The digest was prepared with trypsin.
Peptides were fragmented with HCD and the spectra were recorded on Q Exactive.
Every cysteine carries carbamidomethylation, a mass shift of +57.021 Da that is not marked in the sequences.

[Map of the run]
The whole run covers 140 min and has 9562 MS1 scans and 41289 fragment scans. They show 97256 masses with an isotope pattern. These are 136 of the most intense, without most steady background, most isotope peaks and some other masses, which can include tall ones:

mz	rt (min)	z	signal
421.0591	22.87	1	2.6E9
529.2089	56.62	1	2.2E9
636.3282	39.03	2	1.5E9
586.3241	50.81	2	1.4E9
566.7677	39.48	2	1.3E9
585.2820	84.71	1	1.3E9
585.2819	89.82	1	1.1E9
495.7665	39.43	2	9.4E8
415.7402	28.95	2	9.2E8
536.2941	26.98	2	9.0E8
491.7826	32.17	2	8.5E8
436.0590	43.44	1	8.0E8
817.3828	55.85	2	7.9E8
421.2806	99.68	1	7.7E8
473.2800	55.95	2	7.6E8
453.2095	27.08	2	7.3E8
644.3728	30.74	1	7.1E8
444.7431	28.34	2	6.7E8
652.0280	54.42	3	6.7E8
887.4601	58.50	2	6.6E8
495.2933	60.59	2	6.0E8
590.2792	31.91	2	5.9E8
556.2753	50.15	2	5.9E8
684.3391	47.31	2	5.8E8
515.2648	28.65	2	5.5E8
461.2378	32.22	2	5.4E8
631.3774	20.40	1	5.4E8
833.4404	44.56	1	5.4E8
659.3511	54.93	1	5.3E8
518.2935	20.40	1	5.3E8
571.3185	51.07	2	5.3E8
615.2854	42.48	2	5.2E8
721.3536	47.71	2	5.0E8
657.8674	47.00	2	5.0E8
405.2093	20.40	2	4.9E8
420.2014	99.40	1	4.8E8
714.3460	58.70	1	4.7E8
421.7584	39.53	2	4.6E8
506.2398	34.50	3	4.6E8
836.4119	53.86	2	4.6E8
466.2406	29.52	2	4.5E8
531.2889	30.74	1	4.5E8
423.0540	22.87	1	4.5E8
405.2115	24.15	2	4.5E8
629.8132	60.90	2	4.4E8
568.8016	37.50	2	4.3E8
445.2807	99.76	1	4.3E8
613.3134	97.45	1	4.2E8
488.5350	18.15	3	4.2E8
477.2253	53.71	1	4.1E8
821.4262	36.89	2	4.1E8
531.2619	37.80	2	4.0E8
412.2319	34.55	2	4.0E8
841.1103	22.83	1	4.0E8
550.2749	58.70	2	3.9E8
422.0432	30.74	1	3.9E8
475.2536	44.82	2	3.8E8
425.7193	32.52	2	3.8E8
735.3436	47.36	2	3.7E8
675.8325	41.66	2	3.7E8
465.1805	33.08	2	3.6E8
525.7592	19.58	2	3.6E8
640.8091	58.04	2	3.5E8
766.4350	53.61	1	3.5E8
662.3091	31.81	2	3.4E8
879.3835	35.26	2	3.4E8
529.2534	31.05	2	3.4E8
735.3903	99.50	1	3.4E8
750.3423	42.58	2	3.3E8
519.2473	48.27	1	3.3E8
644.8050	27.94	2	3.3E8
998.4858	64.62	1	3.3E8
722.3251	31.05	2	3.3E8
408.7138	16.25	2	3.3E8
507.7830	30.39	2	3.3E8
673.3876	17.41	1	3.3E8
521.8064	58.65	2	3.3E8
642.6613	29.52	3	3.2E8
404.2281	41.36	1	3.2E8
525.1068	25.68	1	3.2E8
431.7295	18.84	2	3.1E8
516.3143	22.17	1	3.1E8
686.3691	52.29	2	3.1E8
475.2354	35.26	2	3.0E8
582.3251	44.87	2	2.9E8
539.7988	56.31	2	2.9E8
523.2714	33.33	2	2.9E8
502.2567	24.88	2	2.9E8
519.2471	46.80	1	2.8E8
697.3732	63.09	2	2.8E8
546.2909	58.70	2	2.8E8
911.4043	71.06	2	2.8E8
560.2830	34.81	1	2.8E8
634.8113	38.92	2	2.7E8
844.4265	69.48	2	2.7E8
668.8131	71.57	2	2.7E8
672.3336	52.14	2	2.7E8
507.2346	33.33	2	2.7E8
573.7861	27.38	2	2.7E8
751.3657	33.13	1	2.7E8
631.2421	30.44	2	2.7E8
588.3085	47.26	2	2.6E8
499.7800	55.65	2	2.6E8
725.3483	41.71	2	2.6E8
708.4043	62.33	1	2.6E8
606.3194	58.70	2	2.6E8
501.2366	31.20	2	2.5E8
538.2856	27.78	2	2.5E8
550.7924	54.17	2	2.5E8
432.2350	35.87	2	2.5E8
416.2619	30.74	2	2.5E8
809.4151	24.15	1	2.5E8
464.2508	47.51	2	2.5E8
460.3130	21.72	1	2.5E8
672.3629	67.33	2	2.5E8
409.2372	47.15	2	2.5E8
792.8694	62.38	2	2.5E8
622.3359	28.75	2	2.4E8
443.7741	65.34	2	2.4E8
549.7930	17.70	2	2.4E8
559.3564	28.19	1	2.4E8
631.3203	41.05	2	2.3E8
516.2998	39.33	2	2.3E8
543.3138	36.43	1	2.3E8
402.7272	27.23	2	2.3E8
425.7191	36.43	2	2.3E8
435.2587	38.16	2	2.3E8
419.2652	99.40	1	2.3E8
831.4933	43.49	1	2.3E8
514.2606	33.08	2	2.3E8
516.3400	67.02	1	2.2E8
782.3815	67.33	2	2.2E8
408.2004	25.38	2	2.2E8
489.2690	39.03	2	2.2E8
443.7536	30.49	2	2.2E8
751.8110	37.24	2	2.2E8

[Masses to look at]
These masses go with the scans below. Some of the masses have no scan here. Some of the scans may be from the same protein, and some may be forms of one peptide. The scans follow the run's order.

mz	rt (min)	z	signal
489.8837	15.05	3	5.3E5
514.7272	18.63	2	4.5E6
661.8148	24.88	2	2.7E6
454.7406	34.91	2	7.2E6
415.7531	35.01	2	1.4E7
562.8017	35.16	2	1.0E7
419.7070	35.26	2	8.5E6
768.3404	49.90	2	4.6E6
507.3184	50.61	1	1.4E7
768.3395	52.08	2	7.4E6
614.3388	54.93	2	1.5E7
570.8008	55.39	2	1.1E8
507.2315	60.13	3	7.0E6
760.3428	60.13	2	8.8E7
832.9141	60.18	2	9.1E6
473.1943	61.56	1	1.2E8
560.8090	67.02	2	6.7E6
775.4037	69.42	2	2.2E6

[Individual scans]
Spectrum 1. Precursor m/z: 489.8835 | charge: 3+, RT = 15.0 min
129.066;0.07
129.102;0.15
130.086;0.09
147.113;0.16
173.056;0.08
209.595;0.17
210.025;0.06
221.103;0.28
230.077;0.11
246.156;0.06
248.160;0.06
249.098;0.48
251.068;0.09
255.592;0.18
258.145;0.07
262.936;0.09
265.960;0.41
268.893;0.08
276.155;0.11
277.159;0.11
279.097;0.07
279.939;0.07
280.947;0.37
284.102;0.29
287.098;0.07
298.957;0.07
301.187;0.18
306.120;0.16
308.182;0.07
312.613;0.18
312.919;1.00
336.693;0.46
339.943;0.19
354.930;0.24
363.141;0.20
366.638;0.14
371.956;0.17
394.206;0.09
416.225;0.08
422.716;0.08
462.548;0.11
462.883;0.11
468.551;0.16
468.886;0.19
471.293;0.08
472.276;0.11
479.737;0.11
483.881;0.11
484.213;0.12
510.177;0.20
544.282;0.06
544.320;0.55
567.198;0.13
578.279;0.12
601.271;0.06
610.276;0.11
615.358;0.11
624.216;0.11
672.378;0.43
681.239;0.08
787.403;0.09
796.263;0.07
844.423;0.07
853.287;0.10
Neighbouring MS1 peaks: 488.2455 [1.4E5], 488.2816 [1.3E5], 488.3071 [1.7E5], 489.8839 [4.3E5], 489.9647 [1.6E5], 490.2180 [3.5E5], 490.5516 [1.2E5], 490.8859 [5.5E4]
Best candidate: VQDCNGDQTTTTK, toss-up
Fragment matches:
129.102 y1-H2O
130.086 y1-NH3
147.113 y1
248.160 y2
276.155 y5^2+
483.881 p-H2O^3+
484.213 p-NH3^3+

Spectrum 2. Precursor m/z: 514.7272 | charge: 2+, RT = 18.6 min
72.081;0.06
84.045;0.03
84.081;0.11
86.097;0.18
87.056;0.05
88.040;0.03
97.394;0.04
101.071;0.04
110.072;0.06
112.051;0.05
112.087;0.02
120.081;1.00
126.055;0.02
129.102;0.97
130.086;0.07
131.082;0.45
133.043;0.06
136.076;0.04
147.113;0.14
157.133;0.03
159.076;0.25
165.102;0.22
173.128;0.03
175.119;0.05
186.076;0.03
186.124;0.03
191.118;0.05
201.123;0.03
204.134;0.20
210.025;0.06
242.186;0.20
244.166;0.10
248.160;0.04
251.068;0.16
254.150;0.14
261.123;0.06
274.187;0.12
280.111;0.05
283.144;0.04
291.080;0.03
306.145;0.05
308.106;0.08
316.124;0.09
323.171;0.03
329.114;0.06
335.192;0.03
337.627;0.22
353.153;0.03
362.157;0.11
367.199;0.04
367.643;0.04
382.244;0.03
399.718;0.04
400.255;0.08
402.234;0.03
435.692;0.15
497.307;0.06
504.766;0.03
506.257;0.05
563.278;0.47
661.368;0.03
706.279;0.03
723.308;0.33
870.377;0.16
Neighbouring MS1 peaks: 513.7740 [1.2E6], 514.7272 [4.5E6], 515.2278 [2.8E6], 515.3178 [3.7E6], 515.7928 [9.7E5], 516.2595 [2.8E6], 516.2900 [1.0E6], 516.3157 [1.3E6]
Best candidate: SAFCGGNSTK, very likely
Fragment matches:
84.081 imm K-NH3
87.056 imm N
120.081 imm F
129.102 y1-H2O
130.086 y1-NH3
131.082 a2
133.043 imm C(cam)
147.113 y1
159.076 b2
248.160 y2
280.111 int. FC-CO
306.145 b3
308.106 int. FC
316.124 int. GGNS
335.192 y3
353.153 y7-H2O^2+
362.157 y7^2+
435.692 y8^2+
506.257 y5
563.278 y6
706.279 y7-NH3
723.308 y7
870.377 y8

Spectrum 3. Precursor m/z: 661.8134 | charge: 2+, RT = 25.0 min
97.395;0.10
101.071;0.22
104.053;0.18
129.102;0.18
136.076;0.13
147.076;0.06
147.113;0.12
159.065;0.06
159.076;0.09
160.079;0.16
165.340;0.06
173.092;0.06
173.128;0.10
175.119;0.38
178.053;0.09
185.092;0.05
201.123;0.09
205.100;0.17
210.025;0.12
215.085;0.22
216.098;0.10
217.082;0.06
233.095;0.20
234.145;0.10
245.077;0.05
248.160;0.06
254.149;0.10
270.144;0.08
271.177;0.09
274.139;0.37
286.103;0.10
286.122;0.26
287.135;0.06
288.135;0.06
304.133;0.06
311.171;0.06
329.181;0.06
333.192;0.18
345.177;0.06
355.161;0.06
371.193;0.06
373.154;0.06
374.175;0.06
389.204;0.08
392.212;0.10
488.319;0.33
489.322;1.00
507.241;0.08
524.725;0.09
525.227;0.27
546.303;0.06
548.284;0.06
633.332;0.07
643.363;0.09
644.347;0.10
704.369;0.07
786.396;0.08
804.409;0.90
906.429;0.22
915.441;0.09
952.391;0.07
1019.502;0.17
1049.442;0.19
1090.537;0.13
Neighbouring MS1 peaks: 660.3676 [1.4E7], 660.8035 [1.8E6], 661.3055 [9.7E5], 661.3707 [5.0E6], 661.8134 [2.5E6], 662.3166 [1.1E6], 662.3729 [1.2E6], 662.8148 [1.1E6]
Best candidate: MTASQPTVDGTSK, very likely
Fragment matches:
101.071 imm Q
104.053 imm M
129.102 y1-H2O
147.113 y1
205.100 a2
215.085 b2-H2O
233.095 b2
234.145 y2
286.122 b3-H2O
287.135 int. ASQ
304.133 b3
345.177 y7-H2O^2+
373.154 b4-H2O
392.212 y4
507.241 y5
786.396 y8-H2O
804.409 y8
915.441 y9-NH3
1019.502 y10
1090.537 y11

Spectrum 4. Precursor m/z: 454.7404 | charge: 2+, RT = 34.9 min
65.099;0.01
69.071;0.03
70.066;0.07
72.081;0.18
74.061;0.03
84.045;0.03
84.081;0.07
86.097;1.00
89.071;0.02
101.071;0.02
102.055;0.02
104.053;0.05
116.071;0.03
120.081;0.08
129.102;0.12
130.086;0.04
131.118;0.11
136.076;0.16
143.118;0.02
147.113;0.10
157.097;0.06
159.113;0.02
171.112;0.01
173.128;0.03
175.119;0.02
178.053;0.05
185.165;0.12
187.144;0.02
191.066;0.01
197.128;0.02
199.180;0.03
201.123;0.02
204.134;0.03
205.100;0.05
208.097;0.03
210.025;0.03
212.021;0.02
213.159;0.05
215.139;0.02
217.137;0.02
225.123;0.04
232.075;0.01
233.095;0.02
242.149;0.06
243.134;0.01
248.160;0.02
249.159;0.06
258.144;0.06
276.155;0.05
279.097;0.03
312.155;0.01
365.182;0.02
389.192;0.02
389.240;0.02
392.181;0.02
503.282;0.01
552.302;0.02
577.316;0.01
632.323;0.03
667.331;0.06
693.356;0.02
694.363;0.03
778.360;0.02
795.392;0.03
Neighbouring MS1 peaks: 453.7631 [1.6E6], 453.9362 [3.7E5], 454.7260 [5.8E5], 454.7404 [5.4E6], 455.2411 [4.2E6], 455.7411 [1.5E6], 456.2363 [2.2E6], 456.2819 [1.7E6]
Best candidate: ALGDYLEK, likely
Fragment matches:
84.045 imm E-H2O
84.081 imm K-NH3
86.097 imm L/I
102.055 imm E
129.102 y1-H2O
130.086 y1-NH3
136.076 imm Y
143.118 int. LG-CO
147.113 y1
171.112 int. LG
215.139 int. LE-CO
225.123 int. LE-H2O
242.149 b3
243.134 int. LE
258.144 y2-H2O
276.155 y2
279.097 int. DY
389.240 y3
392.181 int. DYL
552.302 y4
667.331 y5

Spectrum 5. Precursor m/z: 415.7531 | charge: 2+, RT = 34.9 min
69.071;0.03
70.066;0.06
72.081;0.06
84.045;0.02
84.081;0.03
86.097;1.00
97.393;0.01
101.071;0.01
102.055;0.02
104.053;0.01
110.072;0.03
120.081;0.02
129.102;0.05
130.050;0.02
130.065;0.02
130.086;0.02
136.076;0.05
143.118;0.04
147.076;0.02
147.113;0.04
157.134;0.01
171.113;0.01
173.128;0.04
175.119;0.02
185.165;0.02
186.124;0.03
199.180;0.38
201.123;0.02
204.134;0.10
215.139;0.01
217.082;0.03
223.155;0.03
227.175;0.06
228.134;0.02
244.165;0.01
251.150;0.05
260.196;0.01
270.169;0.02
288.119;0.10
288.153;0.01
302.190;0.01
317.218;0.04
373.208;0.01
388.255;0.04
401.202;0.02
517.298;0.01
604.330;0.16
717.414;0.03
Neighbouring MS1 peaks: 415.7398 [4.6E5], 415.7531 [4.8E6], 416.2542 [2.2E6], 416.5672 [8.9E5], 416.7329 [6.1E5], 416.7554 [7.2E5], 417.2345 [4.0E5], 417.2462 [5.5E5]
Best candidate: LLSEQLK, toss-up or LLSEAGLK, long shot or LLSEAGIK, long shot
Fragment matches (best match):
84.045 imm E-H2O
84.081 imm K-NH3
86.097 imm L/I
101.071 imm Q
102.055 imm E
129.102 y1-H2O
130.086 y1-NH3
147.113 y1
173.128 int. LS-CO
199.180 a2
201.123 int. LS
217.082 int. SE
227.175 b2
260.196 y2
388.255 y3
517.298 y4
604.330 y5
717.414 y6

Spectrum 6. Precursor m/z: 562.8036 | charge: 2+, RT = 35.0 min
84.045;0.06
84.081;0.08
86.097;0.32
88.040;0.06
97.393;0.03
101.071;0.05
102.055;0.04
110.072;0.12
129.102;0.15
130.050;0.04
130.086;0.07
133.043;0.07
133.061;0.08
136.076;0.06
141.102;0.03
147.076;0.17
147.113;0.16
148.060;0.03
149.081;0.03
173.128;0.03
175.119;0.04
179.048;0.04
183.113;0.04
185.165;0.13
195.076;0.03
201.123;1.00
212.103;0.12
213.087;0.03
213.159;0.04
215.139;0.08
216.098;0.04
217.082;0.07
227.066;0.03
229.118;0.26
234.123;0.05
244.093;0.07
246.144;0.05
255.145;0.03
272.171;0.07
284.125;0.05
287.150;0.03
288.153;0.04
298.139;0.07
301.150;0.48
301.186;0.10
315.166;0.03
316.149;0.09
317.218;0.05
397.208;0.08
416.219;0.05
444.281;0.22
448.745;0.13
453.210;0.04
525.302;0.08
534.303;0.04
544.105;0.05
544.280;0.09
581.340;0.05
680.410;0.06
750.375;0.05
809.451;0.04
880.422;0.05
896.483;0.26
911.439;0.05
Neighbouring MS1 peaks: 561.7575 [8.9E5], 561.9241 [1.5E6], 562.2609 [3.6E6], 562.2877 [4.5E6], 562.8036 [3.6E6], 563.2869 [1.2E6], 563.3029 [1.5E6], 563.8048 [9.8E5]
Best candidate: DISEVHPSIK, near certain
Fragment matches:
84.045 imm E-H2O
84.081 imm K-NH3
86.097 imm L/I
88.040 a1
102.055 imm E
110.072 imm H
129.102 y1-H2O
130.086 y1-NH3
147.113 y1
201.123 a2
217.082 int. SE
229.118 b2
288.153 a3
298.139 b3-H2O
316.149 b3
444.281 y4
448.745 y8^2+
453.210 int. SEVH
581.340 y5
680.410 y6
809.451 y7
896.483 y8

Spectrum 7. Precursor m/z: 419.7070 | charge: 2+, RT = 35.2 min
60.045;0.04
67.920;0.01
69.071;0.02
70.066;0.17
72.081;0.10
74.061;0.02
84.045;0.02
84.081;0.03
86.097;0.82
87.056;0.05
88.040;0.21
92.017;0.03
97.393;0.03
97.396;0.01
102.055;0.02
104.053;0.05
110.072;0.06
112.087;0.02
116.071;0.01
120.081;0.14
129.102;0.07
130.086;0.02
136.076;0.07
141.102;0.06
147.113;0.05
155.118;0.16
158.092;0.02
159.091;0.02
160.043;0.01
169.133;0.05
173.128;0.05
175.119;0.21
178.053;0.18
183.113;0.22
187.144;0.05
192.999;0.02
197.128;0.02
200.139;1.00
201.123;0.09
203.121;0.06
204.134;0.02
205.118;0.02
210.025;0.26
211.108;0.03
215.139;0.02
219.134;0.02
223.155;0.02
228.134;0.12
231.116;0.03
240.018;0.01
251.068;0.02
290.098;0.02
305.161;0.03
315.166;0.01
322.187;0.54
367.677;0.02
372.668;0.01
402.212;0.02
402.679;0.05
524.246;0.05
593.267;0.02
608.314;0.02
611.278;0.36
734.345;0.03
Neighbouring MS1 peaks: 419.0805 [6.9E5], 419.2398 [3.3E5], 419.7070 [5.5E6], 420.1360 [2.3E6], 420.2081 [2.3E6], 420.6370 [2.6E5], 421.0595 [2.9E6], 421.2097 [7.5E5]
Best candidate: NLSSDFR, long shot
Fragment matches:
60.045 imm S
86.097 imm L/I
87.056 a1
88.040 imm D
112.087 imm R-NH3
120.081 imm F
158.092 y1-NH3
173.128 int. LS-CO
175.119 y1
183.113 int. LS-H2O
200.139 a2
201.123 int. LS
211.108 b2-NH3
228.134 b2
290.098 int. SSD
305.161 y2-NH3
315.166 b3
322.187 y2
524.246 y4
593.267 y5-H2O
611.278 y5

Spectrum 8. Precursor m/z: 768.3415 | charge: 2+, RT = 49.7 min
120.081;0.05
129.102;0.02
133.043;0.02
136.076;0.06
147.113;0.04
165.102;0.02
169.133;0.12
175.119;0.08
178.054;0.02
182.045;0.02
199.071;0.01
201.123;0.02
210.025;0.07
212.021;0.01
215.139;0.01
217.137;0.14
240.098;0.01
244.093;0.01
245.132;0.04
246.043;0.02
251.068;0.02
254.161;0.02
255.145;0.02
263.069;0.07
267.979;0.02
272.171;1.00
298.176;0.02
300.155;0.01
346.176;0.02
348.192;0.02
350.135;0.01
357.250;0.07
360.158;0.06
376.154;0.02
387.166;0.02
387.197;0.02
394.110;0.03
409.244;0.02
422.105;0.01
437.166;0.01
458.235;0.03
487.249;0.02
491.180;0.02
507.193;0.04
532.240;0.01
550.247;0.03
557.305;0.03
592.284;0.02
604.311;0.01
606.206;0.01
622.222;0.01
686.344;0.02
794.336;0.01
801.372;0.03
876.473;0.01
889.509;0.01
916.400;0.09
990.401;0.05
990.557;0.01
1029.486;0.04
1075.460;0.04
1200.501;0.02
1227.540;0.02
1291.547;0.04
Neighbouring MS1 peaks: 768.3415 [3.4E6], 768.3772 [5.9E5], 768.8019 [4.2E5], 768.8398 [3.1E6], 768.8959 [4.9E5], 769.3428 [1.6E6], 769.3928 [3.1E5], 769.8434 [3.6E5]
Best candidate: IMDM(+15.99)LDDEVADPR, near certain
Fragment matches:
175.119 y1
217.137 a2
245.132 b2
254.161 y2-H2O
255.145 y2-NH3
263.069 int. DM(+15.99)
272.171 y2
300.155 int. EVA
360.158 b3
376.154 int. DM(+15.99)L
387.197 y3
394.110 int. MDM(+15.99)
458.235 y4
491.180 int. DM(+15.99)LD
507.193 b4
557.305 y5
686.344 y6
801.372 y7
916.400 y8
1029.486 y9
1200.501 b11-CH4SO
1227.540 y11-CH4SO
1291.547 y11

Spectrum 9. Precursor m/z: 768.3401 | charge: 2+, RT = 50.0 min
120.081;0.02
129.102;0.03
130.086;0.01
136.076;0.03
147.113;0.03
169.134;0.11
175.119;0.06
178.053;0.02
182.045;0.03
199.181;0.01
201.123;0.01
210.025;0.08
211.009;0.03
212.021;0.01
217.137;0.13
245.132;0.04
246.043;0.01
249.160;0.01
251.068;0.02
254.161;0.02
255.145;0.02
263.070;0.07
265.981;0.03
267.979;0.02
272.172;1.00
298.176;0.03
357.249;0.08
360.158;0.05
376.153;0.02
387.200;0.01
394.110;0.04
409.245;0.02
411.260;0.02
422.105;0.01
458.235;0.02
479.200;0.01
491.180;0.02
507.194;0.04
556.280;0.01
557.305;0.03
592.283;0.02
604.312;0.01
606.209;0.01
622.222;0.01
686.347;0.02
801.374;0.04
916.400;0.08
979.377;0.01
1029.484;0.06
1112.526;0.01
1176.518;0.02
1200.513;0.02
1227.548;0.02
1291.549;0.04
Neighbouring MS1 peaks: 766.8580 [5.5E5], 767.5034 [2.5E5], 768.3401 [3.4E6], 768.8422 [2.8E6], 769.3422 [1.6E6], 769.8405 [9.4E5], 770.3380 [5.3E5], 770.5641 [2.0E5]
Same precursor as scan 8 and at about the same time. The peaks in common include that scan's y3, y4, y5, y6, y7, y8, y9 and y11.
Best candidate: IMDM(+15.99)LDDEVADPR, near certain
Fragment matches:
175.119 y1
217.137 a2
245.132 b2
254.161 y2-H2O
255.145 y2-NH3
263.070 int. DM(+15.99)
272.172 y2
360.158 b3
376.153 int. DM(+15.99)L
387.200 y3
394.110 int. MDM(+15.99)
458.235 y4
479.200 a4
491.180 int. DM(+15.99)LD
507.194 b4
556.280 b5-CH4SO
557.305 y5
686.347 y6
801.374 y7
916.400 y8
979.377 b8
1029.484 y9
1112.526 y10-CH4SO
1176.518 y10
1200.513 b11-CH4SO
1227.548 y11-CH4SO
1291.549 y11

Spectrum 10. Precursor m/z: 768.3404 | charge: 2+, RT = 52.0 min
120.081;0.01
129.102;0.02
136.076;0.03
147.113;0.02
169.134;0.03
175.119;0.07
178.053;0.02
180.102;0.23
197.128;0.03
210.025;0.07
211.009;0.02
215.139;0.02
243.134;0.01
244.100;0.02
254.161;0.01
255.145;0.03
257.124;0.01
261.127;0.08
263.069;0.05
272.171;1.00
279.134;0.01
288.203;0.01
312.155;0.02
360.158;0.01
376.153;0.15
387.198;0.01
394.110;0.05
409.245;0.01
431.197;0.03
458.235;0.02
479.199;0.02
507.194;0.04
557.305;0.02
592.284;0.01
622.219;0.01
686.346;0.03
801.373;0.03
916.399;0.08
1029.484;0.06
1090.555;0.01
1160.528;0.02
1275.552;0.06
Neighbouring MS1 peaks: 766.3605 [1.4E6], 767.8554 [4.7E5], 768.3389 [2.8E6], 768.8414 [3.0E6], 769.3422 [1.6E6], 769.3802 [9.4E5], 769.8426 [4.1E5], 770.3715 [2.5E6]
Same precursor as scan 9, but 2 min later. A modification may sit on another residue here, which would move the fragments between the two sites. Recurring here: scan 9's y2, y3, y4, y5, y6, y7, y8 and y9.
Best candidate: IM(+15.99)DMLDDEVADPR, near certain
Fragment matches:
175.119 y1
197.128 b2-CH4SO
254.161 y2-H2O
255.145 y2-NH3
261.127 b2
263.069 int. M(+15.99)D
272.171 y2
312.155 b3-CH4SO
360.158 int. DML
376.153 b3
387.198 y3
394.110 int. M(+15.99)DM
458.235 y4
479.199 a4
507.194 b4
557.305 y5
686.346 y6
801.373 y7
916.399 y8
1029.484 y9
1160.528 y10
1275.552 y11

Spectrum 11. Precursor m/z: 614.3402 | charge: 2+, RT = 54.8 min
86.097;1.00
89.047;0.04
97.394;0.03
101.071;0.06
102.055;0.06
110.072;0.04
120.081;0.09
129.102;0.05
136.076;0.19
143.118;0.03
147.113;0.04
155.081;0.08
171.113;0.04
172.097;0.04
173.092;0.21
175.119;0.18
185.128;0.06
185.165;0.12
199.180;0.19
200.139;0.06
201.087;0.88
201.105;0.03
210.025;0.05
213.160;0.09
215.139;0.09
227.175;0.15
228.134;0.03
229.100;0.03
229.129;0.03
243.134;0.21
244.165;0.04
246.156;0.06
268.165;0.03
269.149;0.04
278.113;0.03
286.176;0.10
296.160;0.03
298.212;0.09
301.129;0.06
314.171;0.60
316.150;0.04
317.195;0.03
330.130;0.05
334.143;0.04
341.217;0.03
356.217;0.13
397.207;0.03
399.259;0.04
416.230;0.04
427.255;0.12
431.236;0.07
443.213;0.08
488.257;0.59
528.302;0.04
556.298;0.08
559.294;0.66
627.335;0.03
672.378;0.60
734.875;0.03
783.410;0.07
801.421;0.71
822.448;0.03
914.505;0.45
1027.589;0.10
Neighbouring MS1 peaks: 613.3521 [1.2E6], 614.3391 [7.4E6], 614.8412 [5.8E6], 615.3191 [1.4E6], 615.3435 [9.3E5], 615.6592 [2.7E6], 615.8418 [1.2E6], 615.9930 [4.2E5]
Best candidate: LAEIEALGQQR, near certain
Fragment matches:
86.097 imm L/I
101.071 imm Q
102.055 imm E
143.118 int. LG-CO
171.113 int. LG
173.092 int. AE-CO
175.119 y1
185.128 b2
201.087 int. AE
215.139 int. EI-CO
243.134 int. EI
286.176 a3
296.160 b3-H2O
314.171 b3
399.259 a4
427.255 b4
431.236 y3
443.213 int. AEIE
488.257 y4
528.302 a5
556.298 b5
627.335 b6
672.378 y6
783.410 y7-H2O
801.421 y7
914.505 y8

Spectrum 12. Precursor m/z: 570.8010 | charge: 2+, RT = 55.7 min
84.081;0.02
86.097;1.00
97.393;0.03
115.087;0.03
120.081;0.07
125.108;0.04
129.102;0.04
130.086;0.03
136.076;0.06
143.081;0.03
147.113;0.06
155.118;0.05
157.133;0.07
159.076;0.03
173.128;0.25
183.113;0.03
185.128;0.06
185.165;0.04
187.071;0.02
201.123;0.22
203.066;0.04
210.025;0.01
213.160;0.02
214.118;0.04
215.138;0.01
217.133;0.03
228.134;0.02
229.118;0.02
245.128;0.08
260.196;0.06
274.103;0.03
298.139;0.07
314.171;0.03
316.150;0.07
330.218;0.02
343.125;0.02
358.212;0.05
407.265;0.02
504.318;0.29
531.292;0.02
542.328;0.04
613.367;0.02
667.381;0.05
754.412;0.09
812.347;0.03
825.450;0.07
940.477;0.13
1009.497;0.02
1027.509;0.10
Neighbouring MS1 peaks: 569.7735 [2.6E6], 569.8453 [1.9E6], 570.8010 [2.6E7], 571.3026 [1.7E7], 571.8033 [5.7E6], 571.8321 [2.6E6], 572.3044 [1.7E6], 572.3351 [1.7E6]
Best candidate: LSDASYPFIK, toss-up or LSDASYPFLK, toss-up
Fragment matches (best match):
84.081 imm K-NH3
86.097 imm L/I
120.081 imm F
129.102 y1-H2O
130.086 y1-NH3
136.076 imm Y
147.113 y1
159.076 int. AS
173.128 a2
183.113 b2-H2O
187.071 int. DA
201.123 b2
203.066 int. SD
217.133 int. PF-CO
245.128 int. PF
260.196 y2
274.103 int. SDA
298.139 b3-H2O
316.150 b3
358.212 int. PFI
407.265 y3
504.318 y4
667.381 y5
754.412 y6
825.450 y7
940.477 y8
1009.497 y9-H2O
1027.509 y9

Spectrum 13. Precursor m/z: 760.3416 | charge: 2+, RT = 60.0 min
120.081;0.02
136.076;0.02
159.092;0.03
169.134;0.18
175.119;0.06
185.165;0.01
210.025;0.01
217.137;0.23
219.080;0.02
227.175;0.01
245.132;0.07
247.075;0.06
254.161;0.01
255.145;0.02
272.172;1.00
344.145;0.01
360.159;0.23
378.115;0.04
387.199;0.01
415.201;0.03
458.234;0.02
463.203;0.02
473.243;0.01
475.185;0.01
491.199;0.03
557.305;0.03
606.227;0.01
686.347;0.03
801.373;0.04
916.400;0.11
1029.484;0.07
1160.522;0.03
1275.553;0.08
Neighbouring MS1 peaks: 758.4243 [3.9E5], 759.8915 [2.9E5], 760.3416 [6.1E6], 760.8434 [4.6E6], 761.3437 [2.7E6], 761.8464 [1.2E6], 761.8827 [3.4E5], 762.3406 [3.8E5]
Compared with scan 9, this peptide measures about 16.00 Da lighter. Recurring here: that scan's y2, y3, y4, y5, y6, y7, y8 and y9. Moved by the same mass: that scan's b4 to 491.199, y10 to 1160.522, y11 to 1275.553.
Best candidate: IMDMLDDEVADPR, near certain
Fragment matches:
175.119 y1
217.137 a2
219.080 int. MD-CO
245.132 b2
247.075 int. MD
254.161 y2-H2O
255.145 y2-NH3
272.172 y2
344.145 int. LDD
360.159 b3
378.115 int. MDM
387.199 y3
458.234 y4
463.203 a4
475.185 int. DMLD
491.199 b4
557.305 y5
686.347 y6
801.373 y7
916.400 y8
1029.484 y9
1160.522 y10
1275.553 y11

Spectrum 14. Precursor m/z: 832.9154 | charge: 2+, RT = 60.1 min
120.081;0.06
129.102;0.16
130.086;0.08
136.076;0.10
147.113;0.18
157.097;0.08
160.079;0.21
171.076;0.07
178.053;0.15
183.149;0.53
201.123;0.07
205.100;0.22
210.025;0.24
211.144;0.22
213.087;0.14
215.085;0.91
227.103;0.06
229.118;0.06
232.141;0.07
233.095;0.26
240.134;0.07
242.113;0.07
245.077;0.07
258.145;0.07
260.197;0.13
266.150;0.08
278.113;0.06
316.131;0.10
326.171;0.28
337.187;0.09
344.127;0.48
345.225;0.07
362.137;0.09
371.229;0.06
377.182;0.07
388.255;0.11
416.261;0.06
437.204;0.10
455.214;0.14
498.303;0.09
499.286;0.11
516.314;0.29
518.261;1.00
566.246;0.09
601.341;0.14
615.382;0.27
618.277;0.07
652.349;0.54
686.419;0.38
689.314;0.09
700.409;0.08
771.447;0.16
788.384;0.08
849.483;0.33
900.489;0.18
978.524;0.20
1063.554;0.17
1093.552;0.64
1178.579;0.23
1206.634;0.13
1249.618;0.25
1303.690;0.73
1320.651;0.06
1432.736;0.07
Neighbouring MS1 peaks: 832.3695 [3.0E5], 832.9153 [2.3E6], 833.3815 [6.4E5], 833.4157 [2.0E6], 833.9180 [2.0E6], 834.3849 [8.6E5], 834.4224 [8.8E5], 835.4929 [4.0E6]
Best candidate: GVTSAADYEAVNAAIGR, likely or GVTSAADYEAVNAALGR, long shot
Fragment matches (best match):
129.102 a2
136.076 imm Y
157.097 b2
232.141 y2
240.134 b3-H2O
258.145 b3
345.225 y3
416.261 y4
601.341 y6
700.409 y7
771.447 y8
900.489 y9
1063.554 y10
1178.579 y11
1249.618 y12
1320.651 y13

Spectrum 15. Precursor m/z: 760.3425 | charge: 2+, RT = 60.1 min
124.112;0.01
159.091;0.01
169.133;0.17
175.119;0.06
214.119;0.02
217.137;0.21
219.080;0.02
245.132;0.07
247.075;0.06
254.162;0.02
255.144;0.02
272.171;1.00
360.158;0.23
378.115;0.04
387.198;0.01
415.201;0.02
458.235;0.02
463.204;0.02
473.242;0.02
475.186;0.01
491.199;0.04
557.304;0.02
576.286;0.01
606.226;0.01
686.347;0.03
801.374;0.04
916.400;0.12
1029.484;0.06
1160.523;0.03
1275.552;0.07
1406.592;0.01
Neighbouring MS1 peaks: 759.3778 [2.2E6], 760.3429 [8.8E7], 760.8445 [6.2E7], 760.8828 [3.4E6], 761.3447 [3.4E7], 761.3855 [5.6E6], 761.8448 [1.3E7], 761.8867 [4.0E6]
The same precursor as scan 13 and at about the same time. Shared peaks include that scan's y4, y5, y6, y7, y8, y9, y10 and y11.
Best candidate: IMDMLDDEVADPR, near certain
Fragment matches:
175.119 y1
217.137 a2
219.080 int. MD-CO
245.132 b2
247.075 int. MD
254.162 y2-H2O
255.144 y2-NH3
272.171 y2
360.158 b3
378.115 int. MDM
387.198 y3
458.235 y4
463.204 a4
475.186 int. DMLD
491.199 b4
557.304 y5
686.347 y6
801.374 y7
916.400 y8
1029.484 y9
1160.523 y10
1275.552 y11
1406.592 y12

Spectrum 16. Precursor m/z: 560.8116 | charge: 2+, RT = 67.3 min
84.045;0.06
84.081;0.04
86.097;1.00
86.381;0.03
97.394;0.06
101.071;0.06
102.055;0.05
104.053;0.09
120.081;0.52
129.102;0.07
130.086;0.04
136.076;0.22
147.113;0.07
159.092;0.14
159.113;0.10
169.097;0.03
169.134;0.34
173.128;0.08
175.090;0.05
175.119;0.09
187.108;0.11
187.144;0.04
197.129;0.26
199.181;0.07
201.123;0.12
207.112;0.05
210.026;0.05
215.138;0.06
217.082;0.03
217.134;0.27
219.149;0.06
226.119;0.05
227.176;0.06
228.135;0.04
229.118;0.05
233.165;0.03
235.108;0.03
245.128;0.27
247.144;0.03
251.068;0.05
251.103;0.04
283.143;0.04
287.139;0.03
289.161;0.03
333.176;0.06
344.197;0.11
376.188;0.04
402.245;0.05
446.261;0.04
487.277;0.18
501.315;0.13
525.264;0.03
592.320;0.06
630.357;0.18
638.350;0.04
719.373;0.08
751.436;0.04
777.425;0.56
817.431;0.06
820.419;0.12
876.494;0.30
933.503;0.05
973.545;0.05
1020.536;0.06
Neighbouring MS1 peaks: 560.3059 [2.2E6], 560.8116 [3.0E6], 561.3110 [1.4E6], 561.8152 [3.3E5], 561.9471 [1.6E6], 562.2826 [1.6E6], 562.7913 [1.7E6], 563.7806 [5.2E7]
Best candidate: FPVFEVINR, near certain
Fragment matches:
84.045 imm E-H2O
86.097 imm L/I
102.055 imm E
120.081 imm F
169.134 int. PV-CO
175.119 y1
197.129 int. PV
201.123 int. EV-CO
217.134 a2
219.149 int. VF-CO
228.135 int. IN
229.118 int. EV
245.128 b2
247.144 int. VF
289.161 y2
344.197 b3
376.188 int. VFE
402.245 y3
487.277 y8^2+
501.315 y4
630.357 y5
719.373 b6
777.425 y6
876.494 y7
973.545 y8

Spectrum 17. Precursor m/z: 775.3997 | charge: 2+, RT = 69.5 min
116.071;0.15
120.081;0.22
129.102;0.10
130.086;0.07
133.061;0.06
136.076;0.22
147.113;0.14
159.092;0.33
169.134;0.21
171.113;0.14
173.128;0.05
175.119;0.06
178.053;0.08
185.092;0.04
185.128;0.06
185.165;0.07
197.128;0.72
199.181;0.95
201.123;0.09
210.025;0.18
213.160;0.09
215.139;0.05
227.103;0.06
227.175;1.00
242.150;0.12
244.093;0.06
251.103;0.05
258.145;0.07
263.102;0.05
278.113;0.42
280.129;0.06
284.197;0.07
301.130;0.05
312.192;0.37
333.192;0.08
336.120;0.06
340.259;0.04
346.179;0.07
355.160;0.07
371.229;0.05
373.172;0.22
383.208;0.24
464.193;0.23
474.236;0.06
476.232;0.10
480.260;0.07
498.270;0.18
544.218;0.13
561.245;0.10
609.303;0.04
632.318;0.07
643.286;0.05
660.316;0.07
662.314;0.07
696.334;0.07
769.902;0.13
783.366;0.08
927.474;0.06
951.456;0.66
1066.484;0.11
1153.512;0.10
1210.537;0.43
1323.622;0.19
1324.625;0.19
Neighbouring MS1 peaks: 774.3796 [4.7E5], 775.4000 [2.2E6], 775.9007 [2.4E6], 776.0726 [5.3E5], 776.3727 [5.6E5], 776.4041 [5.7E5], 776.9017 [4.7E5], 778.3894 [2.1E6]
Best candidate: ILIGSDPASSEFWK, near certain
Fragment matches:
120.081 imm F
129.102 y1-H2O
130.086 y1-NH3
147.113 y1
159.092 imm W
171.113 int. IG
199.181 a2
227.175 b2
258.145 int. IGS
284.197 int. LIG
333.192 y2
340.259 b3
371.229 int. LIGS
373.172 int. IGSD
476.232 y8^2+
480.260 y3
609.303 y4
662.314 y12^2+
696.334 y5
783.366 y6
951.456 y8
1066.484 y9
1153.512 y10
1210.537 y11
1323.622 y12
1324.625 y12 isotope

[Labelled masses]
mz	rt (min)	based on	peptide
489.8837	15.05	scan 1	VQDCNGDQTTTTK (only a guess)
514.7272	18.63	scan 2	SAFCGGNSTK
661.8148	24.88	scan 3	MTASQPTVDGTSK
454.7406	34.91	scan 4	ALGDYLEK (uncertain)
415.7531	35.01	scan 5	LLSEQLK (uncertain)
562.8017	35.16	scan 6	DISEVHPSIK
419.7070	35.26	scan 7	NLSSDFR (only a guess)
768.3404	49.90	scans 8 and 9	IMDM(+15.99)LDDEVADPR
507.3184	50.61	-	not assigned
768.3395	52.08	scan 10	IM(+15.99)DMLDDEVADPR
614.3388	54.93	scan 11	LAEIEALGQQR
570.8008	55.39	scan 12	LSDASYPFIK (I or L uncertain)
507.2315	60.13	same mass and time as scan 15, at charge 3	IMDMLDDEVADPR
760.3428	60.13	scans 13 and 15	IMDMLDDEVADPR
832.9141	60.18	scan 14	GVTSAADYEAVNAAIGR (I or L uncertain)
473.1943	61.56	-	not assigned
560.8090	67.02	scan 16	FPVFEVINR
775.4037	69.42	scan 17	ILIGSDPASSEFWK